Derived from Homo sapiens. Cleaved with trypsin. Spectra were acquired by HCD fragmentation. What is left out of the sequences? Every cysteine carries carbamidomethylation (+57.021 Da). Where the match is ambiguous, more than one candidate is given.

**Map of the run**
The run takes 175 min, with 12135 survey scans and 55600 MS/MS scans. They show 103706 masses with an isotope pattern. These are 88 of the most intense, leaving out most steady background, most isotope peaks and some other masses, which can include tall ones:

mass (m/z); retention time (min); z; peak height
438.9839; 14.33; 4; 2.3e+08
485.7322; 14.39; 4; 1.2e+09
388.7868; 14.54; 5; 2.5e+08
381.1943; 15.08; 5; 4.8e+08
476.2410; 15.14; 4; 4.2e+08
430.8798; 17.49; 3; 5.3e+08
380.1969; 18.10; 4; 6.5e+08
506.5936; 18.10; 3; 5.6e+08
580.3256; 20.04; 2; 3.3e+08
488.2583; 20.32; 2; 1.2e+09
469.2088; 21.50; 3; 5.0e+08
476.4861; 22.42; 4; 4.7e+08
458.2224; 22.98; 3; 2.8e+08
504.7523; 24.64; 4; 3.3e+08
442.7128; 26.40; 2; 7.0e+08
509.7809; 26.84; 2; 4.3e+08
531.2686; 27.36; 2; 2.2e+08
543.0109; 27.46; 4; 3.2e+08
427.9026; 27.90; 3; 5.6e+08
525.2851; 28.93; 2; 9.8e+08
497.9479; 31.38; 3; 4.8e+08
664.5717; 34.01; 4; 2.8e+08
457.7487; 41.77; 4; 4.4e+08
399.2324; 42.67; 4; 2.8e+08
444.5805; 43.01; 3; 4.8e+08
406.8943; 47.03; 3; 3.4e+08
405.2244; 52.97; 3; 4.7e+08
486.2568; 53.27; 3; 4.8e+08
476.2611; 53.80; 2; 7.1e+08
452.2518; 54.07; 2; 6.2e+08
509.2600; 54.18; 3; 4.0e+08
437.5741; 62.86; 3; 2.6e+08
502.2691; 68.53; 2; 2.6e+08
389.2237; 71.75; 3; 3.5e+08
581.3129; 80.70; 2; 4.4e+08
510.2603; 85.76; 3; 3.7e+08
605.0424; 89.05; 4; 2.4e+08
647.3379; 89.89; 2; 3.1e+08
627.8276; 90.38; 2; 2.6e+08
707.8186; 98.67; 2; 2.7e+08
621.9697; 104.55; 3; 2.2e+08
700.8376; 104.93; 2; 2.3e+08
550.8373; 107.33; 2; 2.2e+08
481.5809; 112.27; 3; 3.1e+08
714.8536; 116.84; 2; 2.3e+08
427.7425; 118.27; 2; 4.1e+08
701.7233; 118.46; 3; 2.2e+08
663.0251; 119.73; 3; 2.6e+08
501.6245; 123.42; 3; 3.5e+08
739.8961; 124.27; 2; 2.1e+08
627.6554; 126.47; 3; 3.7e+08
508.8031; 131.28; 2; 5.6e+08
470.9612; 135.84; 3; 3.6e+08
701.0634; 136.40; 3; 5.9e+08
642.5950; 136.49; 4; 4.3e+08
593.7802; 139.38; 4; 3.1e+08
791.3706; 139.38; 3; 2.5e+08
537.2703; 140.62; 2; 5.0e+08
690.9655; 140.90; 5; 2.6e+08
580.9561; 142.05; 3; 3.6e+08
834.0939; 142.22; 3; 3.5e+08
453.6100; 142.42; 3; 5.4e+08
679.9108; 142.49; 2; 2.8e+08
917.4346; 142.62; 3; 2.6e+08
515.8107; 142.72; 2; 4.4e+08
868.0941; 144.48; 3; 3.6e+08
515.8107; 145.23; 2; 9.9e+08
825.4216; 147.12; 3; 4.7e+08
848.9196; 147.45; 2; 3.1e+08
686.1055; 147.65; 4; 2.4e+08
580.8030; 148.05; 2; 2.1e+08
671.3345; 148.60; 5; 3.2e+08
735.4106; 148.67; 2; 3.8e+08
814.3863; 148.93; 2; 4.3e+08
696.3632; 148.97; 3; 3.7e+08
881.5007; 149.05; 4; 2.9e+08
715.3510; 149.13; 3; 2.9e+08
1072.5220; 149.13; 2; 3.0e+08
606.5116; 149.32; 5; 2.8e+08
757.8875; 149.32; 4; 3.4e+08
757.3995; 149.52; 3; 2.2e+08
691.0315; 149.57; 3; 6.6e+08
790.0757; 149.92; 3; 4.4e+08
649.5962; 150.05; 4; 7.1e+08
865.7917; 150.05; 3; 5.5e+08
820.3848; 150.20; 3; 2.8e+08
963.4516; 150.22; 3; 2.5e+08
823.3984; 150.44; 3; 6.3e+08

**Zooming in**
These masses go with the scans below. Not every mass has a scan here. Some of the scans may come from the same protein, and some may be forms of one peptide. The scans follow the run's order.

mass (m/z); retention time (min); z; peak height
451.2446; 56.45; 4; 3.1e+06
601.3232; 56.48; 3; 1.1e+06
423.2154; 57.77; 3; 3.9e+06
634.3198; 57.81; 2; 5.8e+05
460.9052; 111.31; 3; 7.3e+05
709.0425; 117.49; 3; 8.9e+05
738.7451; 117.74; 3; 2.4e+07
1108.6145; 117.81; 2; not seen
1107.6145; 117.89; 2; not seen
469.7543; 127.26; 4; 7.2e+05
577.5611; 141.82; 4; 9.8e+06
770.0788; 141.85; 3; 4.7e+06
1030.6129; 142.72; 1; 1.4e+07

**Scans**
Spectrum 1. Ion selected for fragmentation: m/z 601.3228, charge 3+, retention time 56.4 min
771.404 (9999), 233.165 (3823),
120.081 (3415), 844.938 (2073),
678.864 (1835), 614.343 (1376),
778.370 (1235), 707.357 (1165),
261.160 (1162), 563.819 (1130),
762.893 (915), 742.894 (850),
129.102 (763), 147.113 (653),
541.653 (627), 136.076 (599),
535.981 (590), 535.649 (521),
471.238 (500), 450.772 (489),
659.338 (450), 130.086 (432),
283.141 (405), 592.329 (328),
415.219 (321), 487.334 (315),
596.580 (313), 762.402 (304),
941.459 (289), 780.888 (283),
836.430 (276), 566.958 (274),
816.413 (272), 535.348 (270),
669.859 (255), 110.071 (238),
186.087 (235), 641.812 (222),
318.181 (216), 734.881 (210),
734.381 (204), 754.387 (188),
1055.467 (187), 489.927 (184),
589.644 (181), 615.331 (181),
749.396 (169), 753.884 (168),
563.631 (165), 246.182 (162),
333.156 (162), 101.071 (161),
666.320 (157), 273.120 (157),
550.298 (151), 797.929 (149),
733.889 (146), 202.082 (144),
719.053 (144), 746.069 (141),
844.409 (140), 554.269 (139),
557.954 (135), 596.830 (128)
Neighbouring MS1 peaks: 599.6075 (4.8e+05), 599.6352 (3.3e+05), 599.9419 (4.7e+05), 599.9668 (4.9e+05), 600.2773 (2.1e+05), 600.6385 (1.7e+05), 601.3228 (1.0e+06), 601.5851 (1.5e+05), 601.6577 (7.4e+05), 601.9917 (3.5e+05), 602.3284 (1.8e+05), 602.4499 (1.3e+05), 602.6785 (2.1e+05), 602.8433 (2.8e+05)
Rank 1: LFGQETPEQREARIK
Certainty: 99%
Also possible: none found
Protein: Sorting nexin-4 (SNX4, O95219)
Fragment ions: y1 +K = 147.113, y4 +ARI = 487.334, y7++ +QRE = 450.772, y9++ +PE = 563.819, y10++ +T = 614.343, y11++ +E = 678.864, y12++ +Q = 742.894, y13++ +G = 771.404, y14++ +F = 844.938, y14+++ = 563.631, b2 +LF = 261.160, b3 +G = 318.181, y1-H2O = 129.102, y1-NH3 = 130.086, y11-H2O++ = 669.859, y12-H2O++ = 733.889, y12-NH3++ = 734.381, y13-H2O++ = 762.402, y14-NH3++ = 836.430, a2 = 233.165, internal GQ = 186.087, internal FGQ = 333.156, imm. Q = 101.071, imm. F = 120.081, y12-NH3++ 13C = 734.881

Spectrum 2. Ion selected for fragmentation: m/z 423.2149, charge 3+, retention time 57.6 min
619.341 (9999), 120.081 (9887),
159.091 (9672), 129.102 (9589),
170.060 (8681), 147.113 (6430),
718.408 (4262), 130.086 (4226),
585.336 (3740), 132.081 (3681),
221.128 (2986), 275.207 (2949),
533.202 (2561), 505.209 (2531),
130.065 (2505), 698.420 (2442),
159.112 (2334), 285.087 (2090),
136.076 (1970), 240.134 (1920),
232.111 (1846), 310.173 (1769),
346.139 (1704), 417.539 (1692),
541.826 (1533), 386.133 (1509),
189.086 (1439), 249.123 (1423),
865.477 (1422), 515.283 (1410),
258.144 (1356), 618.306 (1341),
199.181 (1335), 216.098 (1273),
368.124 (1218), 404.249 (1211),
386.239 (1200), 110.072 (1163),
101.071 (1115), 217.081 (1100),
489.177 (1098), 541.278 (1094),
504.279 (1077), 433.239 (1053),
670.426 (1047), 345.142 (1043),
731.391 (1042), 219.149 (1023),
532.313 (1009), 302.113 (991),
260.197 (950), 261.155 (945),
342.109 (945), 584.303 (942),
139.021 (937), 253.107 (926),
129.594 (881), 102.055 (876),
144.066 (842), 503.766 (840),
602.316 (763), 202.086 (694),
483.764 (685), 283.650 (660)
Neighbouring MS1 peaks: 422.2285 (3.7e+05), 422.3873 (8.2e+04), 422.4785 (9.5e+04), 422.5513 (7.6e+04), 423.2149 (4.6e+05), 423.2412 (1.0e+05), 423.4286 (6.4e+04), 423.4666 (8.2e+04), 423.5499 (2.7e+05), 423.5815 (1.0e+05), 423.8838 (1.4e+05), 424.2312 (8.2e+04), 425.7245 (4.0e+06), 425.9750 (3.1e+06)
Rank 1: WDTFVSQEKK
Certainty: 99%
Also possible: none found
Protein: Adenylate kinase isoenzyme 5 (AK5, Q9Y6K8)
Fragment ions: y1 +K = 147.113, y2 +K = 275.207, y3 +E = 404.249, y4 +Q = 532.313, y5 +S = 619.341, y5++ = 310.173, y6 +V = 718.408, y7 +F = 865.477, y7++ = 433.239, y8++ +T = 483.764, y9++ +D = 541.278, b2 +WD = 302.113, y1-H2O = 129.102, y1-NH3 = 130.086, y2-NH3++ = 129.594, y3-H2O = 386.239, y4-NH3 = 515.283, y4-NH3++ = 258.144, y5-NH3 = 602.316, prec-NH3+++ = 417.539, internal DT-CO = 189.086, internal SQ = 216.098, internal DT = 217.081, internal TF-CO = 221.128, internal TF = 249.123, internal SQE = 345.142, imm. Q = 101.071, imm. E = 102.055, imm. F = 120.081, imm. W = 159.091

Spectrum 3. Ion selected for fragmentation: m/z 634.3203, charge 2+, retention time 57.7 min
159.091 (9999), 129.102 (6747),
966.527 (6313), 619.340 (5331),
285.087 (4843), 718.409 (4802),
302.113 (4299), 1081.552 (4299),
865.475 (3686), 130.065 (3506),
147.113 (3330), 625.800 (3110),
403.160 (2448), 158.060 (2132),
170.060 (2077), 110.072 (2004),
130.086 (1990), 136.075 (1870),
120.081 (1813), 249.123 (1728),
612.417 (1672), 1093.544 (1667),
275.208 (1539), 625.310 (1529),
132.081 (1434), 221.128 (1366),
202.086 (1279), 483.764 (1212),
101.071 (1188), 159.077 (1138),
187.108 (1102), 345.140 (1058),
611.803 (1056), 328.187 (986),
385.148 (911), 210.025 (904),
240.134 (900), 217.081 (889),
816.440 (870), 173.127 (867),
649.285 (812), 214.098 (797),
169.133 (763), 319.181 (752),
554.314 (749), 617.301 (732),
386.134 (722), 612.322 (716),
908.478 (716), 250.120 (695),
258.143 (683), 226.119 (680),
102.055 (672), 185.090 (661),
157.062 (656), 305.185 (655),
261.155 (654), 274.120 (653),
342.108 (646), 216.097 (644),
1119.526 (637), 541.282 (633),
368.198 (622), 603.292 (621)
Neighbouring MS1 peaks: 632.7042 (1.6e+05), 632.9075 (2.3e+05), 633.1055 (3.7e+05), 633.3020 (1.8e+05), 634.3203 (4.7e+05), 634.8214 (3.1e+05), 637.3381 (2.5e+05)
Same neutral mass as scan 2, at another charge and at about the same time. The peaks in common include scan 2's b2, y1, y2, y5, y6, y7, y8++ and y9++.
Rank 1: WDTFVSQEKK
Certainty: 99%
Also possible: none found
Protein: Adenylate kinase isoenzyme 5 (AK5, Q9Y6K8)
Fragment ions: y1 +K = 147.113, y2 +K = 275.208, y5 +SQE = 619.340, y6 +V = 718.409, y7 +F = 865.475, y8 +T = 966.527, y8++ = 483.764, y9 +D = 1081.552, y9++ = 541.282, b2 +WD = 302.113, b3 +T = 403.160, y1-H2O = 129.102, y1-NH3 = 130.086, b3-H2O = 385.148, a2 = 274.120, prec-H2O++ = 625.310, prec-NH3++ = 625.800, internal VS = 187.108, internal SQ = 216.097, internal DT = 217.081, internal TF-CO = 221.128, internal EK-H2O = 240.134, internal TF = 249.123, internal EK = 258.143, internal SQE = 345.140, imm. Q = 101.071, imm. E = 102.055, imm. F = 120.081, imm. W = 159.091

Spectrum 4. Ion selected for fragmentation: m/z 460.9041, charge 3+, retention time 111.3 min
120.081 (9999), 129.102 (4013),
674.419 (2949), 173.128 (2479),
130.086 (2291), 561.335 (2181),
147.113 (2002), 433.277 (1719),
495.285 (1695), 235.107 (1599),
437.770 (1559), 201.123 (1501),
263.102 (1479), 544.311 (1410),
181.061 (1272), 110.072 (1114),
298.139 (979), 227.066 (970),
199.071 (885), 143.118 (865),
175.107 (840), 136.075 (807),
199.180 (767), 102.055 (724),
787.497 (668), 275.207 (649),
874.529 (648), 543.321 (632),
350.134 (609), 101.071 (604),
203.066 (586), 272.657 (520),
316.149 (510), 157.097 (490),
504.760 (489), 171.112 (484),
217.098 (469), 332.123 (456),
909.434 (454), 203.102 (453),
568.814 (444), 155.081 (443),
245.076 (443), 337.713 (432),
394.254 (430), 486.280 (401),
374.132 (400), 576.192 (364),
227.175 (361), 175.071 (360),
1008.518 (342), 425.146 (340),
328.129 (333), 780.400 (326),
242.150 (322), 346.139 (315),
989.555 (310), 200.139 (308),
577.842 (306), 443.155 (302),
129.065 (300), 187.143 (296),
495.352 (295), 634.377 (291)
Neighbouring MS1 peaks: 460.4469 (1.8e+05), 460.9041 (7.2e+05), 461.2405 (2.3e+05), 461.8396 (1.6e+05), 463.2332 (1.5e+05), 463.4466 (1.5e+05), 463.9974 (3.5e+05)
Rank 1: EDFDSLLQSAKK
Certainty: 99%
Also possible: none found
Protein: Amino acid transporter heavy chain SLC3A2 (SLC3A2, P08195)
Fragment ions: y1 +K = 147.113, y2 +K = 275.207, y4 +SA = 433.277, y5 +Q = 561.335, y6 +L = 674.419, y6++ = 337.713, y7 +L = 787.497, y7++ = 394.254, y8 +S = 874.529, y8++ = 437.770, y9 +D = 989.555, y9++ = 495.285, y10++ +F = 568.814, b2 +ED = 245.076, y1-H2O = 129.102, y1-NH3 = 130.086, y5-H2O = 543.321, y5-NH3 = 544.311, y5-NH3++ = 272.657, y9-H2O++ = 486.280, b2-H2O = 227.066, b3-H2O = 374.132, b5-H2O = 576.192, a1 = 102.055, internal SL-CO = 173.128, internal DS-CO = 175.071, internal LL-CO = 199.180, internal AK = 200.139, internal SL = 201.123, internal DS = 203.066, internal LL = 227.175, internal DF-CO = 235.107, internal LQ = 242.150, internal DF = 263.102, internal DSL-H2O = 298.139, internal DSL = 316.149, internal FDS-H2O = 332.123, internal FDS = 350.134, imm. Q = 101.071, imm. F = 120.081

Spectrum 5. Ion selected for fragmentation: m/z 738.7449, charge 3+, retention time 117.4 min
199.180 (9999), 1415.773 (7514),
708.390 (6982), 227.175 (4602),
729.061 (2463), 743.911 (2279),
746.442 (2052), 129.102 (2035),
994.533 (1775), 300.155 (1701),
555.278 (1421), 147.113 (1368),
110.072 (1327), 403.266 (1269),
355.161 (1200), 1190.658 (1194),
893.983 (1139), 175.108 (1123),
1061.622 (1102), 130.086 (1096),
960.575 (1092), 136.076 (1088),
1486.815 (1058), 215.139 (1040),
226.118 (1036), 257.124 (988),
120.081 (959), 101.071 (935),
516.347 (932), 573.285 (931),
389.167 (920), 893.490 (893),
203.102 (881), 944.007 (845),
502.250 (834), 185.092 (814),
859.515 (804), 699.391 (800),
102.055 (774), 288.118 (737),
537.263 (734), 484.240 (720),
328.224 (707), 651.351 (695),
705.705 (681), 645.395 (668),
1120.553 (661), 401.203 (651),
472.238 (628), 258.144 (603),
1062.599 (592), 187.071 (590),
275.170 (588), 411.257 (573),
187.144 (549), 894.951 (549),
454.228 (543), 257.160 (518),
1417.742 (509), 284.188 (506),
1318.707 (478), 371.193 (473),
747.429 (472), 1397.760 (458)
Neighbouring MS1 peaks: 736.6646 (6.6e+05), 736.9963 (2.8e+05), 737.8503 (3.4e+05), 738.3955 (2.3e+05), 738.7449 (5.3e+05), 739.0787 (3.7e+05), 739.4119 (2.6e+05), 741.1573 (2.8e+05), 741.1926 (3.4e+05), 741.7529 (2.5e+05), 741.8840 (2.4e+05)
Rank 1: IITTGELAPQETTITEIKQK
Certainty: 99%
Also possible: none found
Protein: Adenylate kinase isoenzyme 5 (AK5, Q9Y6K8)
Fragment ions: y1 +K = 147.113, y2 +Q = 275.170, y3 +K = 403.266, y4 +I = 516.347, y5 +E = 645.395, y6 +T = 746.442, y7 +I = 859.515, y8 +T = 960.575, y9 +T = 1061.622, y10 +E = 1190.658, y11 +Q = 1318.707, y12 +P = 1415.773, y12++ = 708.390, y13 +A = 1486.815, y13++ = 743.911, y16++ +GEL = 893.490, y17++ +T = 944.007, y18++ +T = 994.533, b2 +II = 227.175, b3 +T = 328.224, y1-H2O = 129.102, y1-NH3 = 130.086, y2-H2O = 257.160, y2-NH3 = 258.144, y11-NH3++ = 651.351, y12-H2O = 1397.760, y12-H2O++ = 699.391, b4-H2O = 411.257, a2 = 199.180, internal TT-CO = 175.108, internal TT-H2O = 185.092, internal GE = 187.071, internal IT-CO = 187.144, internal TT = 203.102, internal IT = 215.139, internal PQ = 226.118, internal TGE = 288.118, internal GEL = 300.155, internal PQE = 355.161, internal GELA = 371.193, internal TTGE = 389.167, internal TGEL = 401.203, imm. Q = 101.071, imm. E = 102.055

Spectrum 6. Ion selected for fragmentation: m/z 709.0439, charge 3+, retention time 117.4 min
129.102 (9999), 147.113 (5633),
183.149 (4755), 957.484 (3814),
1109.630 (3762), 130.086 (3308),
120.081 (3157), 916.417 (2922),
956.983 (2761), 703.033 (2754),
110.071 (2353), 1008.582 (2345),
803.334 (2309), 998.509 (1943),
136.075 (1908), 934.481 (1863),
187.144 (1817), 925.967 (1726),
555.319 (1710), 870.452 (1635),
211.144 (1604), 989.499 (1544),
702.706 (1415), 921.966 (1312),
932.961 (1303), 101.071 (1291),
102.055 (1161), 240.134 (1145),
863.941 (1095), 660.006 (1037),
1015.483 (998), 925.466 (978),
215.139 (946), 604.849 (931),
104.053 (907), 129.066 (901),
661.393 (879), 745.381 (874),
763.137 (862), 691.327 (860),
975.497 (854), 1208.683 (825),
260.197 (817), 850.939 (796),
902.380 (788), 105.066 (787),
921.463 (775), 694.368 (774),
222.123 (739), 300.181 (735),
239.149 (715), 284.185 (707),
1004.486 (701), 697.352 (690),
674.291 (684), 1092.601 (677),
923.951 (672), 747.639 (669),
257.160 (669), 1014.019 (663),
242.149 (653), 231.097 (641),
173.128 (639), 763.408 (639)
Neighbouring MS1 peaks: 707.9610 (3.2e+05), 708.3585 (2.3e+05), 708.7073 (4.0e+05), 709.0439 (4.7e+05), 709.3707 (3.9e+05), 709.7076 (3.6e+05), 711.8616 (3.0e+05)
Rank 1: KQQCEELVTGTVRTFSLK as its M+1 isotope
Certainty: 99%
Also possible: none found
Protein: Sorting nexin-4 (SNX4, O95219)
Fragment ions: y1 +K = 147.113, y2 +L = 260.197, y9 = 1008.582, y10 +T = 1109.630, y10++ = 555.319, y11++ +V = 604.849, y12++ +L = 661.393, y15++ +CEE = 870.452, y16++ +Q = 934.481, y17++ +Q = 998.509, b2 +KQ = 257.160, b5 +QCE = 674.291, b6 +E = 803.334, b7 +L = 916.417, b8 +V = 1015.483, b16++ = 932.961, b17++ +L = 989.499, y1-H2O = 129.102, y1-NH3 = 130.086, y10-NH3 = 1092.601, y16-NH3++ = 925.967, b2-H2O = 239.149, b2-NH3 = 240.134, b2-H2O++ = 120.081, b16-H2O++ = 923.951, prec-H2O+++ = 702.706, prec-NH3+++ = 703.033, imm. Q = 101.071, imm. E = 102.055

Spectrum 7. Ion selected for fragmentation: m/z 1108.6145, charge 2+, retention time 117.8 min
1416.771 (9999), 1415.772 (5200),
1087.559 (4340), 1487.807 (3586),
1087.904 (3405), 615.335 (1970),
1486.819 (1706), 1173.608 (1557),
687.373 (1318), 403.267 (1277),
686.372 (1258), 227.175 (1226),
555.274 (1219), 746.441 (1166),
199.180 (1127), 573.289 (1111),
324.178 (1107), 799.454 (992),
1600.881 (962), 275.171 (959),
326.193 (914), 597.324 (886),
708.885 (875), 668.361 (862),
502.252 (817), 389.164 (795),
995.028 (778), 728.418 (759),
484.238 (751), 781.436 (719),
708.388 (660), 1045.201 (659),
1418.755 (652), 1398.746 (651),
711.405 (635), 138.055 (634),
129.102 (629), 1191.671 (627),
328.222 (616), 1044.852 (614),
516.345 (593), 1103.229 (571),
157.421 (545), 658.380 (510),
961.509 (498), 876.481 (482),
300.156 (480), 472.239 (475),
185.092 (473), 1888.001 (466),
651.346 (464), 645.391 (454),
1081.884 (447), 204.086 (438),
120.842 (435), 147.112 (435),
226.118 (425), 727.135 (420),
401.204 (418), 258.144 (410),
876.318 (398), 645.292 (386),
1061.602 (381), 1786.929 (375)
Rank 1: IITTGELAPQETTITEIKQK as its M+2 isotope
Certainty: 70%
Also possible: IITTGELAPQ[Deamidated]ETTITEIKQK as its M+1 isotope [30%]
Protein: Adenylate kinase isoenzyme 5 (AK5, Q9Y6K8)
Fragment ions under the best match: y1 +K = 147.112, y2 +Q = 275.171, y3 +K = 403.267, y4 +I = 516.345, y5 +E = 645.391, y6 +T = 746.441, y12 = 1415.772, y12++ = 708.388, y13 +A = 1486.819, b2 +II = 227.175, b3 +T = 328.222, b6 +TGE = 615.335, b7 +L = 728.418, b8 +A = 799.454, y1-H2O = 129.102, y2-NH3 = 258.144, y11-NH3++ = 651.346, y12-NH3 = 1398.746, b6-H2O = 597.324, b8-H2O = 781.436, a2 = 199.180, internal GEL = 300.156, internal TTGE = 389.164, internal TGEL = 401.204, y12++ 13C = 708.885, y12 13C = 1416.771

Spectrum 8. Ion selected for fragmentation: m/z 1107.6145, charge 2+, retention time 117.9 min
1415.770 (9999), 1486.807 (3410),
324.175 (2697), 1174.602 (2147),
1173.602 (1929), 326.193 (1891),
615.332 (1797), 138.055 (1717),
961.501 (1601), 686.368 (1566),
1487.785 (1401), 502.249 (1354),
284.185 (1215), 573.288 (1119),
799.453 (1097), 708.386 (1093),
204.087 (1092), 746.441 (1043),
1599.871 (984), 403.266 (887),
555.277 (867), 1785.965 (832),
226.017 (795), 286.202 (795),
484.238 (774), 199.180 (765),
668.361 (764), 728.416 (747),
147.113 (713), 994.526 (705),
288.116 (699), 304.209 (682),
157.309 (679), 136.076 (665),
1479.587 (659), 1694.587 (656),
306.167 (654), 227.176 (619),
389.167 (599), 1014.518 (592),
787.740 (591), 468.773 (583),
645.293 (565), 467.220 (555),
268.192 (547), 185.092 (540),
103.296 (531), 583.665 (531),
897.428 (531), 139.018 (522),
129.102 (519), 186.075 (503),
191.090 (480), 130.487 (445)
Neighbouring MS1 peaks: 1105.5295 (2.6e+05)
The same neutral mass as scan 5, at another charge. Recurring here: scan 5's b2, y1, y3, y6, y12, y12++, y13 and y18++.
Rank 1: IITTGELAPQETTITEIKQK
Certainty: 90%
Also possible: none found
Protein: Adenylate kinase isoenzyme 5 (AK5, Q9Y6K8)
Fragment ions: y1 +K = 147.113, y3 +KQ = 403.266, y6 +TEI = 746.441, y12 = 1415.770, y12++ = 708.386, y13 +A = 1486.807, y14 +L = 1599.871, y16 +GE = 1785.965, y18++ +TT = 994.526, b2 +II = 227.176, b6 = 615.332, b7 +L = 728.416, b8 +A = 799.453, y1-H2O = 129.102, a2 = 199.180, internal TGE = 288.116, internal TTGE = 389.167

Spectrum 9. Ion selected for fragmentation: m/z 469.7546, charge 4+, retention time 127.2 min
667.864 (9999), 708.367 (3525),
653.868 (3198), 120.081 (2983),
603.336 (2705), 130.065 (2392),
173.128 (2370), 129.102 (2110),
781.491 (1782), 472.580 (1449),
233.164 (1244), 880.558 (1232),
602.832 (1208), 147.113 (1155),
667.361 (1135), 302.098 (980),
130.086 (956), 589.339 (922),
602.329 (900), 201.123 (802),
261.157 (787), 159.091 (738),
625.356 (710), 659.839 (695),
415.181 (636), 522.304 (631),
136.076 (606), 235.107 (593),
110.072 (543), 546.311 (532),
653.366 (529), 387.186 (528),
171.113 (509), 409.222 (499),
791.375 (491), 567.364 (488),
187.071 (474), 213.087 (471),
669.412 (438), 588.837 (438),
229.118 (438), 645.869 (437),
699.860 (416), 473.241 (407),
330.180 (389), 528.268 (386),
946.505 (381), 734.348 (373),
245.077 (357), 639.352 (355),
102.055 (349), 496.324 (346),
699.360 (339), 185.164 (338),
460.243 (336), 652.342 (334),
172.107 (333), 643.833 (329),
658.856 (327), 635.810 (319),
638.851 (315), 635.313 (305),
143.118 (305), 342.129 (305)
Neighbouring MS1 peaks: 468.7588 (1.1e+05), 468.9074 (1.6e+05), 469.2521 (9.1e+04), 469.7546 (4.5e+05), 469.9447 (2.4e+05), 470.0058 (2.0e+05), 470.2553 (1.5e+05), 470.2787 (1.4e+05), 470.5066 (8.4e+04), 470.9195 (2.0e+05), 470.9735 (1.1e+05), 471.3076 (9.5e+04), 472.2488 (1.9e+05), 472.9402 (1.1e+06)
Rank 1: IFSIPDEKETRLWNK
Certainty: 99%
Also possible: none found
Protein: Ubiquitin carboxyl-terminal hydrolase 15 (USP15, Q9Y4E8)
Fragment ions: y1 +K = 147.113, y7 = 946.505, y9++ +EK = 602.329, y10++ +D = 659.839, y11++ +P = 708.367, y11+++ = 472.580, b2 +IF = 261.157, b11++ = 658.856, y1-H2O = 129.102, y1-NH3 = 130.086, y11-H2O++ = 699.360, y11-NH3++ = 699.860, b3-H2O = 330.180, a2 = 233.164, internal PDE = 342.129, internal EKE = 387.186, imm. E = 102.055, imm. F = 120.081, imm. W = 159.091, y9++ 13C = 602.832
Probable second peptide in the scan: LGEDIVITAHVLK, 3+, precursor 469.94. Ions: b2 = 171.113, b4 = 415.181, y4 = 496.324, b5 = 528.268, y5 = 567.364, y7 = 781.491, y8 = 880.558

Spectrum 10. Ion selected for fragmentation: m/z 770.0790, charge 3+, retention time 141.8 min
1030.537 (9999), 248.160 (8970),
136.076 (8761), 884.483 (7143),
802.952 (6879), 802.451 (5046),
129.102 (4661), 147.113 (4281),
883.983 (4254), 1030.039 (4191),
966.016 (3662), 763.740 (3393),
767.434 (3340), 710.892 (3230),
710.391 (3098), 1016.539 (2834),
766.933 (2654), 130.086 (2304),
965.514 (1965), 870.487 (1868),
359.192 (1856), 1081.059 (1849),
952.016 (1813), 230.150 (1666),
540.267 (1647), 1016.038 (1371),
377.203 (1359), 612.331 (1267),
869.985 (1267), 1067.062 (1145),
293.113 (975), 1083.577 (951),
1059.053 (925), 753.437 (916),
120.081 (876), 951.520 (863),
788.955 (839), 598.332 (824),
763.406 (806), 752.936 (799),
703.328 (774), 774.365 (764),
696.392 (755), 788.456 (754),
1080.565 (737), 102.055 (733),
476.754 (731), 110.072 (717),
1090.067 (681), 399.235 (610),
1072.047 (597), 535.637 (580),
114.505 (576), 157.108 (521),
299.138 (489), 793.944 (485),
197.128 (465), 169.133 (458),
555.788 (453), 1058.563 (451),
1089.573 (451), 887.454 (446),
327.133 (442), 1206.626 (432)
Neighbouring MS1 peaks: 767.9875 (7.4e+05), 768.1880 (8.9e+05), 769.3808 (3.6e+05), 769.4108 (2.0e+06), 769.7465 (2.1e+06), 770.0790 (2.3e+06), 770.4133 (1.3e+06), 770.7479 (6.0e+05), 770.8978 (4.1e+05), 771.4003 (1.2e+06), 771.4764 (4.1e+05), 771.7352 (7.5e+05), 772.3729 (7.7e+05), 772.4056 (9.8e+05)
Rank 1: RLEAYYRASIPVIAYYETK as its M+2 isotope
Certainty: 99%
Also possible: none found
Protein: Adenylate kinase isoenzyme 5 (AK5, Q9Y6K8)
Fragment ions: y1 +K = 147.113, y2 +T = 248.160, y3 +E = 377.203, y4 +Y = 540.267, y5 +Y = 703.328, y6 +A = 774.365, y7 +I = 887.454, y9 +PV = 1083.577, b3 +RLE = 399.235, b7++ = 476.754, b9++ +AS = 555.788, b10++ +I = 612.331, b12++ +PV = 710.391, b13++ +I = 766.933, b14++ +A = 802.451, b15++ +Y = 883.983, b16++ +Y = 965.514, b17++ +E = 1030.039, b18++ +T = 1080.565, y1-H2O = 129.102, y1-NH3 = 130.086, y2-H2O = 230.150, y3-H2O = 359.192, b10-NH3 = 1206.626, b14-NH3++ = 793.944, b18-NH3++ = 1072.047, prec-H2O+++ = 763.406, prec-NH3+++ = 763.740, internal PV-CO = 169.133, internal PV = 197.128, internal YE = 293.113, internal YY-CO = 299.138, internal YY = 327.133, imm. E = 102.055, imm. Y = 136.076, b12++ 13C = 710.892, b13++ 13C = 767.434, b14++ 13C = 802.952, b15++ 13C = 884.483, b16++ 13C = 966.016, b17++ 13C = 1030.537, b18++ 13C = 1081.059

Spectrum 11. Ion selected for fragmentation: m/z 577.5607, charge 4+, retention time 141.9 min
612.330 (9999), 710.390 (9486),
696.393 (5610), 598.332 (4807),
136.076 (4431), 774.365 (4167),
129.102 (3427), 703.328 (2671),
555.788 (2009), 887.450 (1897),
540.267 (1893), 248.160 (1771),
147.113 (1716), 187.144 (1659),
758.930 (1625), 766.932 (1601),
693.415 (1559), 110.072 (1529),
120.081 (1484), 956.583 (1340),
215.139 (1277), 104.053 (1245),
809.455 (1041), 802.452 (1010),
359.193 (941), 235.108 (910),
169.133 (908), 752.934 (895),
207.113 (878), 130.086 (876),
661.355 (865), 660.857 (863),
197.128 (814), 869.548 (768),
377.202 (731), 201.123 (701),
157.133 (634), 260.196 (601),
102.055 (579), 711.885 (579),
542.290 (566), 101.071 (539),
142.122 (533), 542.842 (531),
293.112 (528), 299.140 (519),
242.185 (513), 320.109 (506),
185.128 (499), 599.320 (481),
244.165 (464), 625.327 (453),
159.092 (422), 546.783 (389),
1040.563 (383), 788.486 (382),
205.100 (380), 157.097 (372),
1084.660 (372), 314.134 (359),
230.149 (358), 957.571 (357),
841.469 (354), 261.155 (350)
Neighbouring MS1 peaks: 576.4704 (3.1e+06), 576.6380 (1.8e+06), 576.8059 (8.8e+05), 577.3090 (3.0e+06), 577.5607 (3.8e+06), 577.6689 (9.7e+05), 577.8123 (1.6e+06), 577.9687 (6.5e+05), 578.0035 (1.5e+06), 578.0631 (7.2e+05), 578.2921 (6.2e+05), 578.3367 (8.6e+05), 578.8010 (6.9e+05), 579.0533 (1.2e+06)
Rank 1: RLEAYYRASIPVIAYYETK as its M+1 isotope
Certainty: 99%
Also possible: none found
Protein: Adenylate kinase isoenzyme 5 (AK5, Q9Y6K8)
Fragment ions: y1 +K = 147.113, y2 +T = 248.160, y3 +E = 377.202, y4 +Y = 540.267, y5 +Y = 703.328, y6 +A = 774.365, y7 +I = 887.450, y9++ +PV = 542.290, b9++ = 555.788, b10++ +I = 612.330, b11++ +P = 660.857, b12++ +V = 710.390, b13++ +I = 766.932, b14++ +A = 802.452, y1-H2O = 129.102, y1-NH3 = 130.086, y2-H2O = 230.149, y3-H2O = 359.193, b9-H2O++ = 546.783, internal IA-CO = 157.133, internal PV-CO = 169.133, internal IA = 185.128, internal PV = 197.128, internal SI = 201.123, internal AY-CO = 207.113, internal AY = 235.108, internal YE = 293.112, imm. E = 102.055, imm. Y = 136.076, b11++ 13C = 661.355

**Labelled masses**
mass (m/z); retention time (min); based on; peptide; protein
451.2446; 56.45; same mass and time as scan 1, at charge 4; LFGQETPEQREARIK; SNX4
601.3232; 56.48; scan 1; LFGQETPEQREARIK; SNX4
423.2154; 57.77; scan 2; WDTFVSQEKK; AK5
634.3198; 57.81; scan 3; WDTFVSQEKK; AK5
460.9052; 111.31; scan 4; EDFDSLLQSAKK; SLC3A2
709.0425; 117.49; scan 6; KQQCEELVTGTVRTFSLK as its M+1 isotope; SNX4
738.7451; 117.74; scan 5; IITTGELAPQETTITEIKQK; AK5
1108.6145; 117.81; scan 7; IITTGELAPQETTITEIKQK as its M+2 isotope (uncertain); AK5
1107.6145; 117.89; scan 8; IITTGELAPQETTITEIKQK; AK5
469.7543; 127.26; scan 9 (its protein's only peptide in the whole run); IFSIPDEKETRLWNK; USP15 (rests on one peptide)
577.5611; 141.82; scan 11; RLEAYYRASIPVIAYYETK as its M+1 isotope; AK5
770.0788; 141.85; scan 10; RLEAYYRASIPVIAYYETK as its M+2 isotope; AK5
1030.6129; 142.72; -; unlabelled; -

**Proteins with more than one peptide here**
- Scans 1 and 6: 2 peptides of Sorting nexin-4 (SNX4, O95219). These scans cover residues 339-356 and 362-376 of its 450 residues.
- Scans 2, 3, 5, 7, 8, 10 and 11: 3 peptides of Adenylate kinase isoenzyme 5 (AK5, Q9Y6K8). These scans cover residues 56-65, 186-205 and 517-535 of its 562 residues.